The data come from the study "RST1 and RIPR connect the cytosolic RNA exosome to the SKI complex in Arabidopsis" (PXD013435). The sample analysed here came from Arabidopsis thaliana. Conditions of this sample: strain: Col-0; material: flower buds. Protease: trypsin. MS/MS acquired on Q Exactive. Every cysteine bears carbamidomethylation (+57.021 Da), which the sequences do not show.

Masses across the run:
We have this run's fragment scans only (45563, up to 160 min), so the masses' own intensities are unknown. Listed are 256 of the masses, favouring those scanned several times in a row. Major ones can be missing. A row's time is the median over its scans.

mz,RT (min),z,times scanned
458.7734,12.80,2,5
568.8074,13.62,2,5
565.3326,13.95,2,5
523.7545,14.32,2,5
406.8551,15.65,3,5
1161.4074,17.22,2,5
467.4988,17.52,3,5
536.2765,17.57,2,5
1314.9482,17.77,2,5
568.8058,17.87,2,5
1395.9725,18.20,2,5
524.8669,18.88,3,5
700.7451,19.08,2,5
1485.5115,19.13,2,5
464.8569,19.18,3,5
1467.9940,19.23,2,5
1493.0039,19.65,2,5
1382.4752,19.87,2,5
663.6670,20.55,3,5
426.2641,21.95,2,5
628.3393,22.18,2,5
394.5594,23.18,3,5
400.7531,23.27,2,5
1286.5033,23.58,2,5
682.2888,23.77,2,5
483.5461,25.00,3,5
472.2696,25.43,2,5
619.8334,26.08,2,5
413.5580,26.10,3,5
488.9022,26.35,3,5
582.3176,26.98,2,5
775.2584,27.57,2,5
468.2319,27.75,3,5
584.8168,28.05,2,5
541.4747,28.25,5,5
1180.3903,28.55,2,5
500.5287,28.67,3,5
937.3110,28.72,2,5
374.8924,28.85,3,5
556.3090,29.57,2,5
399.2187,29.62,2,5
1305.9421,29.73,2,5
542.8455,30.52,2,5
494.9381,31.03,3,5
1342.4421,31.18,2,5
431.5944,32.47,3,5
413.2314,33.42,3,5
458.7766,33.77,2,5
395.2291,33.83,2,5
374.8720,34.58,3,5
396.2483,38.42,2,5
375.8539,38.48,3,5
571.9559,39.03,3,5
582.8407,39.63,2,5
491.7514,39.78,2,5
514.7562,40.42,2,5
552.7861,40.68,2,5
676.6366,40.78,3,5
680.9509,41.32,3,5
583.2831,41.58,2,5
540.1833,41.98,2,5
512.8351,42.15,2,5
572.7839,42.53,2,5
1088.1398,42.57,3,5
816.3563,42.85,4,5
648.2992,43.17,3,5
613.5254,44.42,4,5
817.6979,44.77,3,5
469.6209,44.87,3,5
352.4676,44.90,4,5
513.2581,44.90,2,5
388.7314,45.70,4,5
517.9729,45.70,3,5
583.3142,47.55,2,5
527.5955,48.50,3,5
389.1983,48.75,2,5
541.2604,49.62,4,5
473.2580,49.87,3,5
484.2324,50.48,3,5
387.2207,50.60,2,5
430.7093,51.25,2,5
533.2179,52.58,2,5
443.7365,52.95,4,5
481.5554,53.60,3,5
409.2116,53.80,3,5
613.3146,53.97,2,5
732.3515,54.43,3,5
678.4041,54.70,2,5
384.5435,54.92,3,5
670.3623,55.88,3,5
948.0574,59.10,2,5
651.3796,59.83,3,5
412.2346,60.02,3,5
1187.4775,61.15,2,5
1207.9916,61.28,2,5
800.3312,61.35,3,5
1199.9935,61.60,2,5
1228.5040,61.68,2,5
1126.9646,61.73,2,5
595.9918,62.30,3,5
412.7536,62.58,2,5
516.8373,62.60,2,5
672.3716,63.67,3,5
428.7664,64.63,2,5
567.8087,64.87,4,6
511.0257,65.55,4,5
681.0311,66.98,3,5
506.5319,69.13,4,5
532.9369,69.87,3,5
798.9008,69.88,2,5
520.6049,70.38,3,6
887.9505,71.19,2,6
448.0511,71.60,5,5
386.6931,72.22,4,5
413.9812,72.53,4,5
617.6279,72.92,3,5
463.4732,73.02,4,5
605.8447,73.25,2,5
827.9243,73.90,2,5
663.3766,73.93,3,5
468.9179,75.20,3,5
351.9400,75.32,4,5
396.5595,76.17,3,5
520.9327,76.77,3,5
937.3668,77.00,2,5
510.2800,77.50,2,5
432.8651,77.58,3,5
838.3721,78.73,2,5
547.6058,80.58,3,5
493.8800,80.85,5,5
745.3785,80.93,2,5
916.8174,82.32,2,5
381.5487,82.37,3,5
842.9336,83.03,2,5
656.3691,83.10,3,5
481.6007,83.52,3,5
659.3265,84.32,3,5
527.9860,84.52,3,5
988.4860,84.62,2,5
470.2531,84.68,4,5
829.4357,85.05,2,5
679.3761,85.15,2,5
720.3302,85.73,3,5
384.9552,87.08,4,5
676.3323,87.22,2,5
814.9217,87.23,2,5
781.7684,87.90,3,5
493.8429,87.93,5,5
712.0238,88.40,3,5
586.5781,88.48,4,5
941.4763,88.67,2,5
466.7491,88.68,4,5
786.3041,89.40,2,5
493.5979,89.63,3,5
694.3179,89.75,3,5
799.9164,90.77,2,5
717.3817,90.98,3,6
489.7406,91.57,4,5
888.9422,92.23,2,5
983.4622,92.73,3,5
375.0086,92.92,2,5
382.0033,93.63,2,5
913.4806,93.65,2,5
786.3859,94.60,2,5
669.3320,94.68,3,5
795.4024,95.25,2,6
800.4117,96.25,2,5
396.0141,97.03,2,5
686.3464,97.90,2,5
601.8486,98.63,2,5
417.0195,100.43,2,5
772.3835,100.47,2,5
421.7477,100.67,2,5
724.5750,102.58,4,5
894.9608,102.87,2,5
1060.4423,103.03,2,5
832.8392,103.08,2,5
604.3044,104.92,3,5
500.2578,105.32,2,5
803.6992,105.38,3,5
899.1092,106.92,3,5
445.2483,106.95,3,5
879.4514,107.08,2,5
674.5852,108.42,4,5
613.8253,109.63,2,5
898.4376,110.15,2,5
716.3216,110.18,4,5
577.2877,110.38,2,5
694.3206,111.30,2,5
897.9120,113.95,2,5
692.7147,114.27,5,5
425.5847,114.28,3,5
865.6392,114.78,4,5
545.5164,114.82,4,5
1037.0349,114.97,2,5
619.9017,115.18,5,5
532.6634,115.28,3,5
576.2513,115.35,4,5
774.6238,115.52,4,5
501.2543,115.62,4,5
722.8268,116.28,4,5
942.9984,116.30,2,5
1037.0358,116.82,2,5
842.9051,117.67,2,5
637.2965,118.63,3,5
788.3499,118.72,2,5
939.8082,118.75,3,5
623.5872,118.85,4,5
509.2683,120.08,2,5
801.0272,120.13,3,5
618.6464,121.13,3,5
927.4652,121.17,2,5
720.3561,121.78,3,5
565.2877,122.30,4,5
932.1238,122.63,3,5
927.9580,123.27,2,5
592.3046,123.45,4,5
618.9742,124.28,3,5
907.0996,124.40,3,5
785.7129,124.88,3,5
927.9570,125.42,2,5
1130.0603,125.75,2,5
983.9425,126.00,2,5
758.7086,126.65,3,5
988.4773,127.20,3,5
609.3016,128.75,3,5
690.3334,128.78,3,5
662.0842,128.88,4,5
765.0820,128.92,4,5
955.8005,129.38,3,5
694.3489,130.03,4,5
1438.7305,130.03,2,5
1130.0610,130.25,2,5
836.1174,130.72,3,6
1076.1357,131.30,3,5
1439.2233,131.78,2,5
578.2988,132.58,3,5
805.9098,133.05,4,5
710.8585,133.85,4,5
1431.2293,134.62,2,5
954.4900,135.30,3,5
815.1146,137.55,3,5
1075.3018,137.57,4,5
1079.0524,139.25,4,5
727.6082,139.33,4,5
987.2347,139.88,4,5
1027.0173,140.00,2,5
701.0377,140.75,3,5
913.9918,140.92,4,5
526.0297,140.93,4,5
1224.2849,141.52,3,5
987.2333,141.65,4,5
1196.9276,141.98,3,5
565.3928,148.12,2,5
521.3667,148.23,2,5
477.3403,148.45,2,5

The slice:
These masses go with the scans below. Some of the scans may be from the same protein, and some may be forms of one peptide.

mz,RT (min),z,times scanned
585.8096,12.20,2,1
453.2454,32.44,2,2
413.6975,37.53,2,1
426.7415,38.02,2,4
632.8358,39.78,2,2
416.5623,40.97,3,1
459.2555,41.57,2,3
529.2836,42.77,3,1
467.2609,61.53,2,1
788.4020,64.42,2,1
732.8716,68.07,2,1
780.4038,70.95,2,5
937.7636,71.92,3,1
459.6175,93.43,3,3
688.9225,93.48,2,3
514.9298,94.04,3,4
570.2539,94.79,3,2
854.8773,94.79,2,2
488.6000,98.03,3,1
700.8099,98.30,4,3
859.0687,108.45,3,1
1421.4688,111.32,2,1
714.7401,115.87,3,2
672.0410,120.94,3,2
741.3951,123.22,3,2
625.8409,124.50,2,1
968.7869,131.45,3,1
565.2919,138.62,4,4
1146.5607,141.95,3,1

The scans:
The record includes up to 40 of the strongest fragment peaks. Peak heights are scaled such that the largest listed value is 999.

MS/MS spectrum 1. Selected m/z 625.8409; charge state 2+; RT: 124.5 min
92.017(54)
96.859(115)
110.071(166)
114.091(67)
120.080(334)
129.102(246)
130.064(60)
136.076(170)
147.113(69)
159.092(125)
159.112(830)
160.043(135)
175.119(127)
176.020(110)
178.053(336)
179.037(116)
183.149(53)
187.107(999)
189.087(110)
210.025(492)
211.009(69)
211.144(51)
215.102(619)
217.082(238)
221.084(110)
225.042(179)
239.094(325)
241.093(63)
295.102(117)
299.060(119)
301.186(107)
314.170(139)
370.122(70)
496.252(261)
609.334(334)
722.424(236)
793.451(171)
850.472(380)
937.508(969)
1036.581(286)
Fragment matches:
m/z 175.119: y1 +R
m/z 496.252: y4 +SFS
m/z 609.334: y5 +I
m/z 722.424: y6 +L
m/z 793.451: y7 +A
m/z 850.472: y8 +G
m/z 937.508: y9 +S
m/z 1036.581: y10 +V
m/z 215.102: b2 +DV
m/z 314.170: b3 +V
m/z 187.107: a2
m/z 120.080: immonium F
Candidates:
- DVVSGALISFSR	99%
Source protein: Chloride channel protein CLC-c (CLC-C, Q96282)

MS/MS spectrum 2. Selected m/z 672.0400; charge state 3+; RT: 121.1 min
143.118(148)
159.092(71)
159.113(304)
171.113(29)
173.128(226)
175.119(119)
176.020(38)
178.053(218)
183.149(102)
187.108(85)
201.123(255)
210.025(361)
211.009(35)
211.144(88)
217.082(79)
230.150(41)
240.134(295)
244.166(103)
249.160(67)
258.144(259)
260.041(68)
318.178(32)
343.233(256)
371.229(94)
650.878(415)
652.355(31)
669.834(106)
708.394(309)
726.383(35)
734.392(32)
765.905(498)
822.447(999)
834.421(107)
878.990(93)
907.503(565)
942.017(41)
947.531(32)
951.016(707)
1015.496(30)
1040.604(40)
Fragment matches:
m/z 175.119: y1 +R
m/z 650.878: y12^2+
m/z 708.394: y13^2+ +D
m/z 765.905: y14^2+ +D
m/z 822.447: y15^2+ +L
m/z 878.990: y16^2+ +I
m/z 907.503: y17^2+ +G
m/z 951.016: y18^2+ +S
m/z 201.123: b2 +IS
m/z 258.144: b3 +G
m/z 371.229: b4 +I
m/z 1040.604: y9-17
m/z 942.017: y18-18^2+
m/z 240.134: b3-18
m/z 173.128: a2
m/z 230.150: a3
m/z 343.233: a4
m/z 143.118: GI-28 internal
m/z 159.113: SV-28 internal
m/z 171.113: GI internal
m/z 183.149: PL-28 internal
m/z 187.108: SV internal
m/z 211.144: PL internal
Candidates:
- ISGILDDGSVGFRQPLLAR	90%
Source protein: Chloride channel protein CLC-c (CLC-C, Q96282)

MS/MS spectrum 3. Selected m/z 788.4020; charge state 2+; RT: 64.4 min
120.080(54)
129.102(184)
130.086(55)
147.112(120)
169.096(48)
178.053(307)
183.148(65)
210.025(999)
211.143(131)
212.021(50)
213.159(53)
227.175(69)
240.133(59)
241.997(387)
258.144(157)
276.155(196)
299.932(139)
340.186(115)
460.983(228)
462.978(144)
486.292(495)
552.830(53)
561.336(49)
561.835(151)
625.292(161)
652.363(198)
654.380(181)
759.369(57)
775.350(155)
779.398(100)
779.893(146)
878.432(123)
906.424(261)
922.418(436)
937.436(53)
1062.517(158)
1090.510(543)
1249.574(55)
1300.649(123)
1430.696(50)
Fragment matches: no ion series assigned
Candidates: no confident match

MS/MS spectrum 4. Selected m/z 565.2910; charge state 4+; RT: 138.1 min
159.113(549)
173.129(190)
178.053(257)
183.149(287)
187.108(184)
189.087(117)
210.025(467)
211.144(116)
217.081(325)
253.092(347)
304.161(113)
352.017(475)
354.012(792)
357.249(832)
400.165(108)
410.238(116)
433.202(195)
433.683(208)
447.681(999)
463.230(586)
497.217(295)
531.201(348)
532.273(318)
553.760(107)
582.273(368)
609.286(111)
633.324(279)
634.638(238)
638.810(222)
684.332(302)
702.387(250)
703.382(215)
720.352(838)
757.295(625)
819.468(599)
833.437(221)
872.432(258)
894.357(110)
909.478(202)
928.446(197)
Fragment matches:
m/z 357.249: y3 +PLK
m/z 819.468: y7
m/z 410.238: y7^2+
m/z 253.092: b2 +HD
m/z 400.165: b3 +F
m/z 531.201: b4 +M
m/z 757.295: b6 +PE
m/z 894.357: b7 +H
m/z 447.681: b7^2+
m/z 497.217: b8^2+ +V
m/z 553.760: b9^2+ +L
m/z 582.273: b10^2+ +G
m/z 638.810: b11^2+ +L
m/z 634.638: b16^3+
m/z 183.149: PL-28 internal
m/z 211.144: PL internal
m/z 463.230: PEHV internal
Candidates:
- HDFMPEHVLGLYPHIDPLK	99%
Source protein: Chloride channel protein CLC-c (CLC-C, Q96282)

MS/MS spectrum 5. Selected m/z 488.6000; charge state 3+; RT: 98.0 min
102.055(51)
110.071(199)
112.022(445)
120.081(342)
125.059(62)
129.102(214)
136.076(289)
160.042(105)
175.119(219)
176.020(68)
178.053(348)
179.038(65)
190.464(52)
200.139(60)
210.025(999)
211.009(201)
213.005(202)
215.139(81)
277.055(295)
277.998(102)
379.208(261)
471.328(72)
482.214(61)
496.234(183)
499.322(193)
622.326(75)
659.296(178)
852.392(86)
Fragment matches:
m/z 175.119: y1 +R
m/z 379.208: y3 +GF
m/z 622.326: y6 +GSV
m/z 852.392: y8 +DD
m/z 499.322: b5
m/z 471.328: a5
m/z 120.081: immonium F
Candidates:
- KISGILDDGSVGFR	90%
Source protein: Chloride channel protein CLC-c (CLC-C, Q96282)

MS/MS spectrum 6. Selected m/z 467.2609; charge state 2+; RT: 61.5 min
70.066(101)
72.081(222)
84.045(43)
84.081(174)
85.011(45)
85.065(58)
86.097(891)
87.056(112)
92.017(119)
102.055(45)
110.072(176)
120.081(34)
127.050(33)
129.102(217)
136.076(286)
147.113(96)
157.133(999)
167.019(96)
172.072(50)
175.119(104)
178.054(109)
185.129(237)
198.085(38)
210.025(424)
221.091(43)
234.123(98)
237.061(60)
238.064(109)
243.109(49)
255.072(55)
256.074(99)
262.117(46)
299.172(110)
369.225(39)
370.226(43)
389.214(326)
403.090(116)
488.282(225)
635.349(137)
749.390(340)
Fragment matches:
m/z 147.113: y1 +K
m/z 389.214: y5
m/z 488.282: y6 +V
m/z 635.349: y7 +F
m/z 749.390: y8 +N
m/z 185.129: b2 +AI
m/z 299.172: b3 +N
m/z 129.102: y1-18
m/z 157.133: a2
m/z 172.072: GGG internal
m/z 234.123: NF-28 internal
m/z 243.109: GGGA internal
m/z 262.117: NF internal
m/z 72.081: immonium V
m/z 84.081: immonium K-17
m/z 86.097: immonium L/I
m/z 87.056: immonium N
m/z 120.081: immonium F
Candidates:
- AINFVGGGAK	99%
Source protein: Patched family protein (ATNPC1-2, F4JTN1)

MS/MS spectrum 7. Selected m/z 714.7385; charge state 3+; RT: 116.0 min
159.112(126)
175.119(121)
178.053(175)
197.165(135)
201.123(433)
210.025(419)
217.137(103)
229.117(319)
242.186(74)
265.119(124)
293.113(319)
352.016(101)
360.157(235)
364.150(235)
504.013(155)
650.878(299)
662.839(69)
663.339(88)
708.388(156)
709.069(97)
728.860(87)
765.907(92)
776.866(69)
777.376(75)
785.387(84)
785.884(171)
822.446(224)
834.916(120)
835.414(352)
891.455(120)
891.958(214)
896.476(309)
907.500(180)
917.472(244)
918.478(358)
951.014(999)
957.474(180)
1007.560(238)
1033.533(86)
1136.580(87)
Relative to scan 2, the neutral mass is about 128.10 Da heavier. Shared peaks include that scan's y1, y12^2+, y13^2+, y14^2+, y15^2+, y17^2+ and y18^2+.
Fragment matches:
m/z 175.119: y1 +R
m/z 650.878: y12^2+
m/z 708.388: y13^2+ +D
m/z 765.907: y14^2+ +D
m/z 822.446: y15^2+ +L
m/z 907.500: y17^2+ +GI
m/z 951.014: y18^2+ +S
m/z 1007.560: y19^2+ +I
m/z 242.186: b2 +KI
m/z 709.069: parent-17^3+
Candidates:
- KISGILDDGSVGFRQPLLAR	90%
Source protein: Chloride channel protein CLC-c (CLC-C, Q96282)

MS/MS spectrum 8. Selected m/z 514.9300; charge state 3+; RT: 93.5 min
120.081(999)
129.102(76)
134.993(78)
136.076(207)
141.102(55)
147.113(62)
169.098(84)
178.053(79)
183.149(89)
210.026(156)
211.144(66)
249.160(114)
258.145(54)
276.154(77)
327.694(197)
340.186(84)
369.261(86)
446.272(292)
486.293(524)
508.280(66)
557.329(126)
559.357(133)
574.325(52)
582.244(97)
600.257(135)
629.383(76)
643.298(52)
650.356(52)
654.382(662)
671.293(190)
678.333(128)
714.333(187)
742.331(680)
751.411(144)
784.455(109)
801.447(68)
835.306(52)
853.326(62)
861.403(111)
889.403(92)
Fragment matches:
m/z 147.113: y1 +K
m/z 276.154: y2 +E
m/z 486.293: y4 +PI
m/z 557.329: y5 +A
m/z 654.382: y6 +P
m/z 327.694: y6^2+
m/z 801.447: y7 +F
m/z 600.257: b5
m/z 671.293: b6 +A
m/z 742.331: b7 +A
m/z 889.403: b8 +F
m/z 129.102: y1-18
m/z 258.145: y2-18
m/z 582.244: b5-18
m/z 643.298: a6
m/z 714.333: a7
m/z 861.403: a8
m/z 141.102: PA-28 internal
m/z 169.098: PA internal
m/z 183.149: PI-28 internal
m/z 211.144: PI internal
m/z 340.186: PIE internal
m/z 508.280: PAPIE internal
m/z 120.081: immonium F
Candidates:
- CRVN[-17.0265]SAAFPAPIEK	70%

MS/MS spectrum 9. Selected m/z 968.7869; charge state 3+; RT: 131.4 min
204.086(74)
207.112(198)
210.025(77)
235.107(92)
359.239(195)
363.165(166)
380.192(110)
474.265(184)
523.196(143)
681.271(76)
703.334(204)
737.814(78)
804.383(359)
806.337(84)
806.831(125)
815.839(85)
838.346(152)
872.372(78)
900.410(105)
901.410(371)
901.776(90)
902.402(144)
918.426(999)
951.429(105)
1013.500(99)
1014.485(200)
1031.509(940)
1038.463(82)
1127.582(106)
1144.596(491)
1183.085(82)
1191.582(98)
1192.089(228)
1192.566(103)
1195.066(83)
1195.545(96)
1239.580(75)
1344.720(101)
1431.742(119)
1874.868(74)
Fragment matches:
m/z 359.239: y3 +AIR
m/z 474.265: y4 +D
m/z 703.334: y6 +ND
m/z 804.383: y7 +T
m/z 918.426: y8 +N
m/z 1031.509: y9 +L
m/z 1144.596: y10 +L
m/z 1344.720: y12 +SL
m/z 1431.742: y13 +S
m/z 1191.582: y21^2+
m/z 235.107: b2 +SF
m/z 363.165: b3 +Q
m/z 523.196: b4 +C
m/z 900.410: y8-18
m/z 1013.500: y9-18
m/z 1014.485: y9-17
m/z 815.839: b14-17^2+
m/z 872.372: b15-17^2+
m/z 207.112: a2
m/z 1192.089: y21^2+ 13C
Candidates:
- SFQCPPNHYNDLSSLLLNTNDDAIR	99%
Source protein: Chloride channel protein CLC-c (CLC-C, Q96282)

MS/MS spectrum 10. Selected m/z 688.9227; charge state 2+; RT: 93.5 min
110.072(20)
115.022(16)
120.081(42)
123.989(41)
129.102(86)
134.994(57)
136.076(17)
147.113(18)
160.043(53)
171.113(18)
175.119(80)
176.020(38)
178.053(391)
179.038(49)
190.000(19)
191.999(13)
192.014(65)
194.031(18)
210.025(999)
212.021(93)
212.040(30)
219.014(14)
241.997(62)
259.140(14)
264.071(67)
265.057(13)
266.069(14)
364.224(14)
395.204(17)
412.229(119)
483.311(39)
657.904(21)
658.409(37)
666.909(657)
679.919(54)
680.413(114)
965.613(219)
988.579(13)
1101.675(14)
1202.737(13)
Fragment matches:
m/z 175.119: y1 +R
m/z 965.613: y9
m/z 483.311: y9^2+
m/z 412.229: b4
m/z 1101.675: b11
m/z 259.140: y2-17
m/z 395.204: b4-17
m/z 171.113: a2
m/z 679.919: parent-18^2+
m/z 680.413: parent-17^2+
Candidates:
- TPGRPPIVGILTR	90%
Source protein: Chloride channel protein CLC-c (CLC-C, Q96282)

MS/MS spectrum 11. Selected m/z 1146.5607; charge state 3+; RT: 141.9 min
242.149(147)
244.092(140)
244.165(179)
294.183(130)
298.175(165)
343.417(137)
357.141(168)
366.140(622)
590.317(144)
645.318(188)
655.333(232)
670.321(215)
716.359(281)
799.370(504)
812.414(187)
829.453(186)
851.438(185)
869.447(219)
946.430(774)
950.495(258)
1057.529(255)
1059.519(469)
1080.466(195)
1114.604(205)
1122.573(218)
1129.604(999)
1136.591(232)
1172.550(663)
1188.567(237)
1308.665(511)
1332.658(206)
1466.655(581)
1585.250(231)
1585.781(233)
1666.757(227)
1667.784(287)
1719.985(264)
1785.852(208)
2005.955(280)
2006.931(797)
Fragment matches:
m/z 294.183: y2 +FK
m/z 670.321: y5 +NDF
m/z 799.370: y6 +E
m/z 946.430: y7 +F
m/z 1059.519: y8 +I
m/z 1188.567: y9 +E
m/z 1466.655: y11 +DY
m/z 1666.757: y13 +SL
m/z 2005.955: y16 +PIE
m/z 645.318: b6
m/z 716.359: b7 +A
m/z 829.453: b8 +I
m/z 812.414: b8-17
m/z 655.333: PIESLD internal
Candidates:
- NTTSQIAIVGANTCPIESLDYEIFENDFFK isolated at M+1	80%
- NTTSQIAIVGAN[+0.9840]TCPIESLDYEIFENDFFK	5%
Deamidation and a 13C precursor both add about 1 Da.
Source protein: Chloride channel protein CLC-c (CLC-C, Q96282)

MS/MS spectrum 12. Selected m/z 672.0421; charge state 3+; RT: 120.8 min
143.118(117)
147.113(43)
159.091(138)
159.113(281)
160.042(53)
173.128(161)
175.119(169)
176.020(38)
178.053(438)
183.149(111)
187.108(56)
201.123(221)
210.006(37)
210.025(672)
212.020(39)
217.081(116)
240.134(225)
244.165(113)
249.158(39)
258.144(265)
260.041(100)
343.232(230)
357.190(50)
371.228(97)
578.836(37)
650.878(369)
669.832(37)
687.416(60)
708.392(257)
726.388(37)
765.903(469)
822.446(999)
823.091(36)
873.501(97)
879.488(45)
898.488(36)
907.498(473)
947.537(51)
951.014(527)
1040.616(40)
The same precursor as scan 2 and at about the same time. The peaks in common include scan 2's b4, y1, y12^2+, y13^2+, y14^2+, y15^2+, y17^2+ and y18^2+.
Fragment matches:
m/z 175.119: y1 +R
m/z 650.878: y12^2+
m/z 708.392: y13^2+ +D
m/z 765.903: y14^2+ +D
m/z 822.446: y15^2+ +L
m/z 907.498: y17^2+ +GI
m/z 951.014: y18^2+ +S
m/z 201.123: b2 +IS
m/z 258.144: b3 +G
m/z 371.228: b4 +I
m/z 898.488: y17-18^2+
m/z 240.134: b3-18
m/z 173.128: a2
m/z 343.232: a4
m/z 159.113: SV-28 internal
m/z 187.108: SV internal
Candidates:
- ISGILDDGSVGFRQPLLAR	90%
Source protein: Chloride channel protein CLC-c (CLC-C, Q96282)

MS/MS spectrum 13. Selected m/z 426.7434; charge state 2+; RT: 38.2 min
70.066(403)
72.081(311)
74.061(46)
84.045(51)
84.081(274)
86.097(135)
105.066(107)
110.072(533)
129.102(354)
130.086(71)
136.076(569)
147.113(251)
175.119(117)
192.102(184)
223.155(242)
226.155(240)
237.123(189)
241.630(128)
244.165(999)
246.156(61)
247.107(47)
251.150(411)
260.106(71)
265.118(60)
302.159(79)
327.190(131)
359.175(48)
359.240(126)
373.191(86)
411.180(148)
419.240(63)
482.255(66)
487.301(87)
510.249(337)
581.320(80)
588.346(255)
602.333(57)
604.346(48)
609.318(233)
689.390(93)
Fragment matches:
m/z 147.113: y1 +K
m/z 244.165: y2 +P
m/z 602.333: y5 +CVV
m/z 251.150: b2 +HL
m/z 411.180: b3 +C
m/z 510.249: b4 +V
m/z 609.318: b5 +V
m/z 129.102: y1-18
m/z 130.086: y1-17
m/z 226.155: y2-18
m/z 223.155: a2
m/z 482.255: a4
m/z 581.320: a5
m/z 260.106: CV internal
m/z 359.175: CVV internal
m/z 373.191: LCV internal
m/z 70.066: immonium P
m/z 72.081: immonium V
m/z 84.081: immonium K-17
m/z 86.097: immonium L/I
m/z 110.072: immonium H
Candidates:
- HLCVVPK	99%
Source protein: Chloride channel protein CLC-c (CLC-C, Q96282)

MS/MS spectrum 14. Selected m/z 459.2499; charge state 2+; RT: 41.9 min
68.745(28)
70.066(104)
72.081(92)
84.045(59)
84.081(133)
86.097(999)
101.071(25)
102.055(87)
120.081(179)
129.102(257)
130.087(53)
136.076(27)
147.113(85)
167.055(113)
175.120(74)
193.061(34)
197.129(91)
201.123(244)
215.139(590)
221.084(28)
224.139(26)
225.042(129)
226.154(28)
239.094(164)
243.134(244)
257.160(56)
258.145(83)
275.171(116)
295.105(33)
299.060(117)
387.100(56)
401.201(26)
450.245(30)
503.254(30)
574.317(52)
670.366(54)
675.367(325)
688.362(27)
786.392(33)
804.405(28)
Fragment matches:
m/z 147.113: y1 +K
m/z 275.171: y2 +Q
m/z 574.317: y5 +GLE
m/z 675.367: y6 +T
m/z 804.405: y7 +E
m/z 243.134: b2 +LE
m/z 401.201: b4 +TG
m/z 129.102: y1-18
m/z 130.087: y1-17
m/z 257.160: y2-18
m/z 258.145: y2-17
m/z 786.392: y7-18
m/z 215.139: a2
m/z 450.245: parent-18^2+
m/z 84.045: immonium E-18
m/z 84.081: immonium K-17
m/z 86.097: immonium L/I
m/z 101.071: immonium Q
m/z 102.055: immonium E
Candidates:
- LETGLEQK	99%
Source protein: Patched family protein (ATNPC1-2, F4JTN1)

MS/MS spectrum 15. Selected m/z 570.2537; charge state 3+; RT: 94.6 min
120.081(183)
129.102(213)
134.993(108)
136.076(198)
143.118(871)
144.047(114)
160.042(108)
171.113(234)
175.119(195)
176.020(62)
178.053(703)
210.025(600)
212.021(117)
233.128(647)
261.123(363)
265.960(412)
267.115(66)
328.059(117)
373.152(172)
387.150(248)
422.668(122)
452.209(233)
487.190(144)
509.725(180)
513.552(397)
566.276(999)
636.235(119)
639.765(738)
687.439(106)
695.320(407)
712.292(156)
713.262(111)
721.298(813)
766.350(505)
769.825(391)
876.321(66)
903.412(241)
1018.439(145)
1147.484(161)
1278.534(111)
Fragment matches:
m/z 175.119: y1 +R
m/z 566.276: y4 +PYM
m/z 695.320: y5 +E
m/z 766.350: y6 +A
m/z 903.412: y7 +H
m/z 452.209: y7^2+
m/z 1018.439: y8 +D
m/z 509.725: y8^2+
m/z 1147.484: y9 +E
m/z 1278.534: y10 +M
m/z 639.765: y10^2+
m/z 721.298: y11^2+ +Y
m/z 769.825: y12^2+ +P
m/z 513.552: y12^3+
m/z 171.113: b2 +GL
m/z 712.292: y11-18^2+
m/z 143.118: a2
m/z 233.128: PY-28 internal
m/z 261.123: PY internal
m/z 636.235: PYMED internal
m/z 136.076: immonium Y
Candidates:
- GLPYMEDHAEPYMR	99%
Source protein: Chloride channel protein CLC-c (CLC-C, Q96282)

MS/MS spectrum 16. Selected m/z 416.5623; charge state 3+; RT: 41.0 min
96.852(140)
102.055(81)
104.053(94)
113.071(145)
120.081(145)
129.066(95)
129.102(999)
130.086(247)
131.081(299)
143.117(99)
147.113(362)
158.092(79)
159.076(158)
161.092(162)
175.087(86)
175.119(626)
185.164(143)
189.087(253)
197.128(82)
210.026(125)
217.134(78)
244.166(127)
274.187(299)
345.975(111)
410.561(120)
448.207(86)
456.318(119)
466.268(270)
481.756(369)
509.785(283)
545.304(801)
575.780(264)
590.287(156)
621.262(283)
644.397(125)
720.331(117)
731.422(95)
Fragment matches:
m/z 175.119: y1 +R
m/z 274.187: y2 +V
m/z 466.268: y8^2+
m/z 509.785: y9^2+ +S
m/z 545.304: y10^2+ +A
m/z 159.076: b2 +GT
m/z 158.092: y1-17
m/z 131.081: a2
m/z 410.561: parent-18^3+
m/z 102.055: immonium E
Candidates:
- GTASTLTRGEVR	90%
Source protein: Large ribosomal subunit protein uL4c (RPL4, O50061)

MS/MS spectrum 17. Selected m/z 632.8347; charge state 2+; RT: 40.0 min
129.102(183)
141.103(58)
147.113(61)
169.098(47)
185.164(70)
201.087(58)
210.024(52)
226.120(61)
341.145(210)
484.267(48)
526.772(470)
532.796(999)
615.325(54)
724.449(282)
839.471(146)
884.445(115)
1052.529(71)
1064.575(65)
Fragment matches:
m/z 147.113: y1 +K
m/z 724.449: y6
m/z 839.471: y7 +D
m/z 484.267: y8^2+ +Q
m/z 1064.575: y9 +P
m/z 532.796: y9^2+
m/z 201.087: b2 +AE
m/z 129.102: y1-18
m/z 226.120: PQ internal
m/z 341.145: PQD internal
Candidates:
- AEPQDPIRNPK	99%
Source protein: hypothetical protein (AT9943_LOCUS14412, A0A7G2EYW1)

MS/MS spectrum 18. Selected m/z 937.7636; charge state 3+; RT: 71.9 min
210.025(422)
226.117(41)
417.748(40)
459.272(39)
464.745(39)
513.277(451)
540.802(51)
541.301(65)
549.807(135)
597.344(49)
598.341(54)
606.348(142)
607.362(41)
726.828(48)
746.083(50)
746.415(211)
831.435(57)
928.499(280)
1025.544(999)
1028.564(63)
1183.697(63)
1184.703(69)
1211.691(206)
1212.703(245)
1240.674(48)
Fragment matches: no ion series assigned
Candidates: unidentified

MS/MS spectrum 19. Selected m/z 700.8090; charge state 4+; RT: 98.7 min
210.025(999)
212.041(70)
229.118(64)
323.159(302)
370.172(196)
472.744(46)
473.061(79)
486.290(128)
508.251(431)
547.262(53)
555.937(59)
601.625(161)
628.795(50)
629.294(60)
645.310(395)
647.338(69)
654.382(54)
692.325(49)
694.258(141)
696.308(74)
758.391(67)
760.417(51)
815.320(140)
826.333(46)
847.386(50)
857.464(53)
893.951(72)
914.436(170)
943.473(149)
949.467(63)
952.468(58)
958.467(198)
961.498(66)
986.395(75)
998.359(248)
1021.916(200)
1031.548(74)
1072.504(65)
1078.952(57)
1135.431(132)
Fragment matches:
m/z 508.251: y4
m/z 645.310: y5 +H
m/z 323.159: y5^2+
m/z 758.391: y6 +L
m/z 943.473: y9 +GGA
m/z 1072.504: y10 +E
m/z 555.937: y15^3+
m/z 601.625: y16^3+ +H
m/z 998.359: b8
m/z 1135.431: b9 +H
m/z 694.258: b11^2+ +HD
m/z 815.320: b13^2+ +IE
m/z 986.395: b17^2+
m/z 1021.916: b18^2+ +A
m/z 696.308: parent-18^4+
m/z 229.118: DI internal
Candidates:
- [+42.0106]-MDDRHEGDHHDIEVEGGALHGFER	90%
Source protein: Chloride channel protein CLC-c (CLC-C, Q96282)

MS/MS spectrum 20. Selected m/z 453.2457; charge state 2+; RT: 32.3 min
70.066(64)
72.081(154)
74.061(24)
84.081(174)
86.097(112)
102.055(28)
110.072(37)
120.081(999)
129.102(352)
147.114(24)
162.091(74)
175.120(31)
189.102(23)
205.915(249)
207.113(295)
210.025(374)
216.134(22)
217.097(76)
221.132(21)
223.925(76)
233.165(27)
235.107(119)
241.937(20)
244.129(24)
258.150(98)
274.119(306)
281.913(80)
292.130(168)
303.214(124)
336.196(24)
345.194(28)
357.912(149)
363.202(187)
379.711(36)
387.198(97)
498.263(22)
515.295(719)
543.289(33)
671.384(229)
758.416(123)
Fragment matches:
m/z 147.114: y1 +K
m/z 543.289: y5
m/z 671.384: y6 +K
m/z 336.196: y6^2+
m/z 758.416: y7 +S
m/z 379.711: y7^2+
m/z 235.107: b2 +FS
m/z 363.202: b3 +K
m/z 129.102: y1-18
m/z 216.134: y2-18
m/z 217.097: b2-18
m/z 345.194: b3-18
m/z 207.113: a2
m/z 74.061: immonium T
m/z 84.081: immonium K-17
m/z 110.072: immonium H
m/z 120.081: immonium F
Candidates:
- FSKHATSK	55%
Source protein: Putative transposon protein (T24H24.6, O81427), if the peptide is right

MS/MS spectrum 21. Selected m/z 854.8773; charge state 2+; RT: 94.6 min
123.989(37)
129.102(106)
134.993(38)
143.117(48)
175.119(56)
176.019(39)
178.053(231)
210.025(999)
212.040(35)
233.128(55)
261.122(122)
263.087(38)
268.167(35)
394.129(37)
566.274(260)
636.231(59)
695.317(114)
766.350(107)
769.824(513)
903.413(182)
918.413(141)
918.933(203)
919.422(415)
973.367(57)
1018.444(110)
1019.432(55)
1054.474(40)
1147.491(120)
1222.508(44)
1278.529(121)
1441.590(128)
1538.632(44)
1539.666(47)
The same neutral mass as scan 15, in a different charge state and at about the same time. Recurring here: that scan's y4, y5, y6, y7, y8, y9, y10 and y12^2+.
Fragment matches:
m/z 175.119: y1 +R
m/z 566.274: y4 +PYM
m/z 695.317: y5 +E
m/z 766.350: y6 +A
m/z 903.413: y7 +H
m/z 1018.444: y8 +D
m/z 1147.491: y9 +E
m/z 1278.529: y10 +M
m/z 1441.590: y11 +Y
m/z 1538.632: y12 +P
m/z 769.824: y12^2+
m/z 268.167: b3 +GLP
m/z 1222.508: b11-18
m/z 143.117: a2
m/z 233.128: PY-28 internal
m/z 261.122: PY internal
m/z 636.231: PYMED internal
Candidates:
- GLPYMEDHAEPYMR	99%
Source protein: Chloride channel protein CLC-c (CLC-C, Q96282)

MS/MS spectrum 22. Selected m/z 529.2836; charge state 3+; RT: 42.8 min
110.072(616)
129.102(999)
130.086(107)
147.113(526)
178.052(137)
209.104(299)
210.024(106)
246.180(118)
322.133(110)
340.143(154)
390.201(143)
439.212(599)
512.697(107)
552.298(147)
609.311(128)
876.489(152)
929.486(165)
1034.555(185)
Fragment matches:
m/z 147.113: y1 +K
m/z 246.180: y2 +V
m/z 876.489: y8
m/z 1034.555: y10 +GT
m/z 209.104: b2 +HA
m/z 340.143: b3 +M
m/z 439.212: b4 +V
m/z 552.298: b5 +L
m/z 609.311: b6 +G
m/z 129.102: y1-18
m/z 130.086: y1-17
m/z 322.133: b3-18
m/z 390.201: b8-18^2+
m/z 110.072: immonium H
Candidates:
- HAMVLGTSGDDKKVK	99%
Source protein: hypothetical protein (AT9943_LOCUS14412, A0A7G2EYW1)

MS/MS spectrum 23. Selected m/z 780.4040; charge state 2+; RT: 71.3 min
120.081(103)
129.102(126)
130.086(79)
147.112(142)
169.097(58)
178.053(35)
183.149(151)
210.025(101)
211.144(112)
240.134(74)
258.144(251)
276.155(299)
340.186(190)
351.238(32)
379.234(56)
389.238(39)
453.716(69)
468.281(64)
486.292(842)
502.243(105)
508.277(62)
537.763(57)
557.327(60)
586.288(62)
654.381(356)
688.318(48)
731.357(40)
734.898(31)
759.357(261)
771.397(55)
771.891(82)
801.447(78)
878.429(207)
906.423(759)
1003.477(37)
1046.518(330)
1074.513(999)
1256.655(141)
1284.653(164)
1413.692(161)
Fragment matches:
m/z 147.112: y1 +K
m/z 276.155: y2 +E
m/z 389.238: y3 +I
m/z 486.292: y4 +P
m/z 557.327: y5 +A
m/z 654.381: y6 +P
m/z 801.447: y7 +F
m/z 688.318: b6
m/z 759.357: b7 +A
m/z 906.423: b8 +F
m/z 453.716: b8^2+
m/z 1003.477: b9 +P
m/z 502.243: b9^2+
m/z 1074.513: b10 +A
m/z 537.763: b10^2+
m/z 586.288: b11^2+ +P
m/z 1284.653: b12 +I
m/z 1413.692: b13 +E
m/z 129.102: y1-18
m/z 130.086: y1-17
m/z 258.144: y2-18
m/z 468.281: y4-18
m/z 731.357: a7
m/z 878.429: a8
m/z 1046.518: a10
m/z 1256.655: a12
m/z 771.397: parent-18^2+
m/z 771.891: parent-17^2+
m/z 169.097: PA internal
m/z 183.149: PI-28 internal
m/z 211.144: PI internal
m/z 340.186: PIE internal
m/z 379.234: PAPI internal
m/z 508.277: PAPIE internal
m/z 120.081: immonium F
Candidates:
- CRVNSAAFPAPIEK	99%

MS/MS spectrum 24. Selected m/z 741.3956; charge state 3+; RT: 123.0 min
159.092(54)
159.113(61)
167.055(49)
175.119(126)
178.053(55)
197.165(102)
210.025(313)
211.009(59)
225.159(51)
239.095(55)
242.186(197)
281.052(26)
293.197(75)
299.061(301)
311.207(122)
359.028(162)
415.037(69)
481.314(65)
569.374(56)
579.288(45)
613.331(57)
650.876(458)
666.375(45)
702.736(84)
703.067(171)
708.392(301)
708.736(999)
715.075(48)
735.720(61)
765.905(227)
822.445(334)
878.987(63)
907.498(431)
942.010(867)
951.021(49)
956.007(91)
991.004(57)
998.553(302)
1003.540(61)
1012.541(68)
Relative to scan 7, the neutral mass is about 79.97 Da heavier. Recurring here: that scan's b2, y1, y12^2+, y13^2+, y14^2+, y15^2+ and y17^2+. Moved by the same mass, divided by the ion's charge: that scan's y18^2+ to 991.004.
Fragment matches:
m/z 175.119: y1 +R
m/z 569.374: y5
m/z 650.876: y12^2+
m/z 708.392: y13^2+ +D
m/z 765.905: y14^2+ +D
m/z 822.445: y15^2+ +L
m/z 878.987: y16^2+ +I
m/z 907.498: y17^2+ +G
m/z 991.004: y18^2+ +S[+79.9663]
m/z 242.186: b2 +KI
m/z 579.288: b5 +S[+79.9663]GI
m/z 942.010: y18-98^2+
m/z 998.553: y19-98^2+
m/z 225.159: b2-17
m/z 311.207: b3-98
m/z 481.314: b5-98
m/z 708.736: parent-98^3+
m/z 735.720: parent-17^3+
Candidates:
- KIS[+79.9663]GILDDGSVGFRQPLLAR	99%
Source protein: Chloride channel protein CLC-c (CLC-C, Q96282)

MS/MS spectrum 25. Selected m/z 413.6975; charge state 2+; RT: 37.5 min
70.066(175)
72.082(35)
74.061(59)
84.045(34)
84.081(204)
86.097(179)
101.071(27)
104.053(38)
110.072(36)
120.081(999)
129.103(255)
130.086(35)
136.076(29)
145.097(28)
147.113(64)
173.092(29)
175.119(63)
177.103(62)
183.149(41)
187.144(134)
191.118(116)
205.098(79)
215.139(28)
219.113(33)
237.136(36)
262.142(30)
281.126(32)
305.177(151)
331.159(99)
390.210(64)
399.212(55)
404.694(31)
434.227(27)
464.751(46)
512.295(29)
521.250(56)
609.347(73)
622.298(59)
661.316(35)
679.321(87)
Fragment matches:
m/z 175.119: y1 +R
m/z 390.210: y3 +NT
m/z 521.250: y4 +M
m/z 622.298: y5 +T
m/z 679.321: y6 +G
m/z 205.098: b2 +FG
m/z 661.316: y6-18
m/z 331.159: y6-18^2+
m/z 177.103: a2
m/z 404.694: parent-18^2+
m/z 74.061: immonium T
m/z 104.053: immonium M
m/z 120.081: immonium F
Candidates:
- FGTMNTR	98%
Source protein: Patched family protein (ATNPC1-2, F4JTN1)

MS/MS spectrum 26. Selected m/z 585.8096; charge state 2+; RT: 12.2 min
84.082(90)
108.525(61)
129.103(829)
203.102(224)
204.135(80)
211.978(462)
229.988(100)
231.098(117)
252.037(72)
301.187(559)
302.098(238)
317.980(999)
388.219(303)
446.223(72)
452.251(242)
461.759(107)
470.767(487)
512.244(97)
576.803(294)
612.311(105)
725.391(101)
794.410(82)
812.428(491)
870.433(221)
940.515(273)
Fragment matches:
m/z 204.135: y2 +GK
m/z 301.187: y3 +P
m/z 388.219: y4 +S
m/z 612.311: y6 +SH
m/z 725.391: y7 +L
m/z 812.428: y8 +S
m/z 940.515: y9 +K
m/z 470.767: y9^2+
m/z 231.098: b2 +TE
m/z 446.223: b4 +KS
m/z 870.433: b8
m/z 129.103: y1-18
m/z 794.410: y8-18
m/z 461.759: y9-18^2+
m/z 203.102: a2
m/z 576.803: parent-18^2+
m/z 84.082: immonium K-17
Candidates:
- TEKSLSHSPGK	99%

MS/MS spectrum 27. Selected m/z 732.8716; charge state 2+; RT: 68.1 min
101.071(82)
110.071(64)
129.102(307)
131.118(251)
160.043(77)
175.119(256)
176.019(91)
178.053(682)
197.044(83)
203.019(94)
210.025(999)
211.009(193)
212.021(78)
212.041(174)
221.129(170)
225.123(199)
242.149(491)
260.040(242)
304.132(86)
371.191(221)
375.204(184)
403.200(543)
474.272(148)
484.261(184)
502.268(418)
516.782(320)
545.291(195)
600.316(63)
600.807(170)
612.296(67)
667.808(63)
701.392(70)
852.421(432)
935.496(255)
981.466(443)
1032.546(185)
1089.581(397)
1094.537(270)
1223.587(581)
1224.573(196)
Fragment matches:
m/z 175.119: y1 +R
m/z 852.421: y7
m/z 981.466: y8 +E
m/z 1094.537: y9 +L
m/z 1223.587: y10 +E
m/z 612.296: y10^2+
m/z 242.149: b2 +LQ
m/z 371.191: b3 +E
m/z 667.808: y11-17^2+
m/z 225.123: b2-17
m/z 101.071: immonium Q
Candidates:
- LQELEGESEKFR	90%
Source protein: 1,4-alpha-glucan branching enzyme (AT9943_LOCUS18239, A0A7G2F5C1)

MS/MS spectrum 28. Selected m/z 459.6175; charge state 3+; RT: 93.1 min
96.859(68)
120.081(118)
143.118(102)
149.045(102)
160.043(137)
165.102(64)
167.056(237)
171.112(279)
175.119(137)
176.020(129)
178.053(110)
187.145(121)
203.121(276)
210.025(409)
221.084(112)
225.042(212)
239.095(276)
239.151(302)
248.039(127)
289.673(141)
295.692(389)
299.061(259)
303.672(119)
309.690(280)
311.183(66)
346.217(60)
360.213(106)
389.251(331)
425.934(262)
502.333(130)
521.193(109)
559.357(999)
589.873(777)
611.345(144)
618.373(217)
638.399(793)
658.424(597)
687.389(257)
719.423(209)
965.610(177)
Fragment matches:
m/z 175.119: y1 +R
m/z 389.251: y3 +LT
m/z 502.333: y4 +I
m/z 559.357: y5 +G
m/z 658.424: y6 +V
m/z 965.610: y9 +PPI
m/z 589.873: y11^2+ +GR
m/z 638.399: y12^2+ +P
m/z 425.934: y12^3+
m/z 303.672: b6^2+
m/z 719.423: b7 +I
m/z 360.213: b7^2+
m/z 171.112: a2
m/z 311.183: PGR internal
m/z 618.373: PGRPPI internal
Candidates:
- TPGRPPIVGILTR	99%
Source protein: Chloride channel protein CLC-c (CLC-C, Q96282)

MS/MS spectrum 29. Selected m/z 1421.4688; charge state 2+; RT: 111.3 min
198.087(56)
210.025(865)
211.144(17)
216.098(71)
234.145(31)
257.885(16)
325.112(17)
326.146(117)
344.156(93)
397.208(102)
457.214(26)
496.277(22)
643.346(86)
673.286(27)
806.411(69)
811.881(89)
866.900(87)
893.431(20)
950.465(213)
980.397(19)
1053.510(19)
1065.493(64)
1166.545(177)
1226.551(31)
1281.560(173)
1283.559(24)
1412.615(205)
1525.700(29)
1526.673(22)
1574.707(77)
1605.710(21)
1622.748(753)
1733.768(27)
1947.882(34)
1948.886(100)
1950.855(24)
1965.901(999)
Fragment matches: no ion series assigned
Candidates: unidentified

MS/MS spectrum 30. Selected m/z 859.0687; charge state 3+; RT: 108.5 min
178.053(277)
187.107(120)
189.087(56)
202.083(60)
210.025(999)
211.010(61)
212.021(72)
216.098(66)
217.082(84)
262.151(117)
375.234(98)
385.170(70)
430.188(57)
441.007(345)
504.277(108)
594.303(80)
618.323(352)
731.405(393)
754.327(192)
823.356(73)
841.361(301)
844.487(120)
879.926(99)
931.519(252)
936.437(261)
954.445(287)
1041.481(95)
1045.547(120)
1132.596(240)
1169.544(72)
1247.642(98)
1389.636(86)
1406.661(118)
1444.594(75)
Fragment matches:
m/z 262.151: y2 +SR
m/z 375.234: y3 +I
m/z 504.277: y4 +E
m/z 618.323: y5 +N
m/z 731.405: y6 +L
m/z 844.487: y7 +L
m/z 931.519: y8 +S
m/z 1132.596: y10 +SN
m/z 1406.661: y12 +CN
m/z 594.303: b5
m/z 754.327: b6 +C
m/z 841.361: b7 +S
m/z 954.445: b8 +I
m/z 1041.481: b9 +S
m/z 1169.544: b10 +Q
m/z 1389.636: y12-17
m/z 823.356: b7-18
m/z 936.437: b8-18
m/z 202.083: NS internal
m/z 216.098: TN internal
Candidates:
- HTNQLCSISQCNSNSLLNEISR	99%
Source protein: Patched family protein (ATNPC1-2, F4JTN1)

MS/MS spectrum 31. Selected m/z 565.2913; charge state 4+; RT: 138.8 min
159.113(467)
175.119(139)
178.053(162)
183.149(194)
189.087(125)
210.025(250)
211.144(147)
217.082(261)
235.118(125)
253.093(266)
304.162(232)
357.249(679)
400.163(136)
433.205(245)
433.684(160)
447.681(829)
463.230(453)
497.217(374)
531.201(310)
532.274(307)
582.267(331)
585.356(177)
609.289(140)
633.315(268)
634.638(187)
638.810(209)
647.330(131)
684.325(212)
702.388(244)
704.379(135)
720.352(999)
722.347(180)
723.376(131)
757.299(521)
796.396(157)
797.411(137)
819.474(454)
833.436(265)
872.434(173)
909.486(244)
Same precursor as scan 4. Recurring here: that scan's b6, b7^2+, b8^2+, b10^2+, b11^2+, b16^3+, y3 and y7.
Fragment matches:
m/z 357.249: y3 +PLK
m/z 585.356: y5 +ID
m/z 819.474: y7 +PH
m/z 253.093: b2 +HD
m/z 400.163: b3 +F
m/z 531.201: b4 +M
m/z 757.299: b6 +PE
m/z 447.681: b7^2+ +H
m/z 497.217: b8^2+ +V
m/z 582.267: b10^2+ +LG
m/z 638.810: b11^2+ +L
m/z 634.638: b16^3+
m/z 183.149: PL-28 internal
m/z 211.144: PL internal
m/z 235.118: PH internal
m/z 463.230: PEHV internal
Candidates:
- HDFMPEHVLGLYPHIDPLK	99%
Source protein: Chloride channel protein CLC-c (CLC-C, Q96282)

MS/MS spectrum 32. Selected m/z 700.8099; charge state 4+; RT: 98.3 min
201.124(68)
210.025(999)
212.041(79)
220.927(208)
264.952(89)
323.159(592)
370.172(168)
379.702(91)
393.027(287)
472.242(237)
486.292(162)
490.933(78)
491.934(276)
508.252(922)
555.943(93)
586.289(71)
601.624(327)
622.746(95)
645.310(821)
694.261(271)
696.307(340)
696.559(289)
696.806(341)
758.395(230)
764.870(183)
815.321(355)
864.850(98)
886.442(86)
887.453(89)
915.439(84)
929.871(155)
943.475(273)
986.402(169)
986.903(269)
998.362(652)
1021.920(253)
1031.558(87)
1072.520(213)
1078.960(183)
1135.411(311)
The same precursor as scan 19 and at about the same time. The peaks in common include that scan's y4, y5, y5^2+, y6, y9, y10, y15^3+ and y16^3+.
Fragment matches:
m/z 508.252: y4
m/z 645.310: y5 +H
m/z 323.159: y5^2+
m/z 758.395: y6 +L
m/z 379.702: y6^2+
m/z 886.442: y8 +GA
m/z 943.475: y9 +G
m/z 472.242: y9^2+
m/z 1072.520: y10 +E
m/z 586.289: y11^2+ +V
m/z 764.870: y14^2+ +DIE
m/z 555.943: y15^3+ +H
m/z 601.624: y16^3+ +H
m/z 998.362: b8
m/z 1135.411: b9 +H
m/z 694.261: b11^2+ +HD
m/z 815.321: b13^2+ +IE
m/z 864.850: b14^2+ +V
m/z 986.402: b17^2+ +EGG
m/z 1021.920: b18^2+ +A
m/z 696.307: parent-18^4+
m/z 696.559: parent-17^4+
m/z 696.806: parent-17^4+ 13C
m/z 887.453: y8 13C
m/z 986.903: b17^2+ 13C
Candidates:
- [+42.0106]-MDDRHEGDHHDIEVEGGALHGFER	99%
Source protein: Chloride channel protein CLC-c (CLC-C, Q96282)

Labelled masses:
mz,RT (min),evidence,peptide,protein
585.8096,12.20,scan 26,TEKSLSHSPGK,-
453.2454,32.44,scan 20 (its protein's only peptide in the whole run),FSKHATSK (uncertain),"T24H24.6, if the peptide is right (rests on one peptide)"
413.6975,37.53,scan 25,FGTMNTR,ATNPC1-2
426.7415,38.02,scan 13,HLCVVPK,CLC-C
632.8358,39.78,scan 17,AEPQDPIRNPK,hypothetical protein (A0A7G2EYW1)
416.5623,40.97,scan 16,GTASTLTRGEVR,RPL4
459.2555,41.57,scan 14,LETGLEQK,ATNPC1-2
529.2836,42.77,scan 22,HAMVLGTSGDDKKVK,hypothetical protein (A0A7G2EYW1)
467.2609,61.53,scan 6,AINFVGGGAK,ATNPC1-2
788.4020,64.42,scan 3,no label,-
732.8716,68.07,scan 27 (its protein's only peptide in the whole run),LQELEGESEKFR,"1,4-alpha-glucan branching enzyme (A0A7G2F5C1) (rests on one peptide)"
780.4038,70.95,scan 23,CRVNSAAFPAPIEK,-
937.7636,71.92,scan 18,no label,-
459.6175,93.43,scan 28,TPGRPPIVGILTR,CLC-C
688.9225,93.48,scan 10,TPGRPPIVGILTR,CLC-C
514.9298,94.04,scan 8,CRVN[-17.0265]SAAFPAPIEK (uncertain),-
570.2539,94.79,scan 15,GLPYMEDHAEPYMR,CLC-C
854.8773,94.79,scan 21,GLPYMEDHAEPYMR,CLC-C
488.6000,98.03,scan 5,KISGILDDGSVGFR,CLC-C
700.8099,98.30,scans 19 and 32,[+42.0106]-MDDRHEGDHHDIEVEGGALHGFER,CLC-C
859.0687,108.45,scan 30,HTNQLCSISQCNSNSLLNEISR,ATNPC1-2
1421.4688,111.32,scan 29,no label,-
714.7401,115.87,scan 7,KISGILDDGSVGFRQPLLAR,CLC-C
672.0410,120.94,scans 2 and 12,ISGILDDGSVGFRQPLLAR,CLC-C
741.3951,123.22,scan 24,KIS[+79.9663]GILDDGSVGFRQPLLAR,CLC-C
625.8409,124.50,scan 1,DVVSGALISFSR,CLC-C
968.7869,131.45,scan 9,SFQCPPNHYNDLSSLLLNTNDDAIR,CLC-C
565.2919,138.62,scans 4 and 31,HDFMPEHVLGLYPHIDPLK,CLC-C
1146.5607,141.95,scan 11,NTTSQIAIVGANTCPIESLDYEIFENDFFK isolated at M+1 (uncertain),CLC-C

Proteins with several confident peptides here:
- Scans 1, 2, 4, 5, 7, 9, 10, 11, 12, 13, 15, 19, 21, 24, 28, 31 and 32: 11 peptides of Chloride channel protein CLC-c (CLC-C, Q96282). These scans cover residues 1-44, 48-77, 426-450, 582-595, 601-612 and 741-779 of its 779 residues.
- Scans 6, 14, 25 and 30: 4 peptides of Patched family protein (ATNPC1-2, F4JTN1). These scans cover residues 169-185, 870-877 and 918-939 of its 1297 residues.
- Scans 17 and 22: 2 peptides of hypothetical protein (AT9943_LOCUS14412, A0A7G2EYW1). These scans cover residues 40-50 and 406-420 of its 573 residues.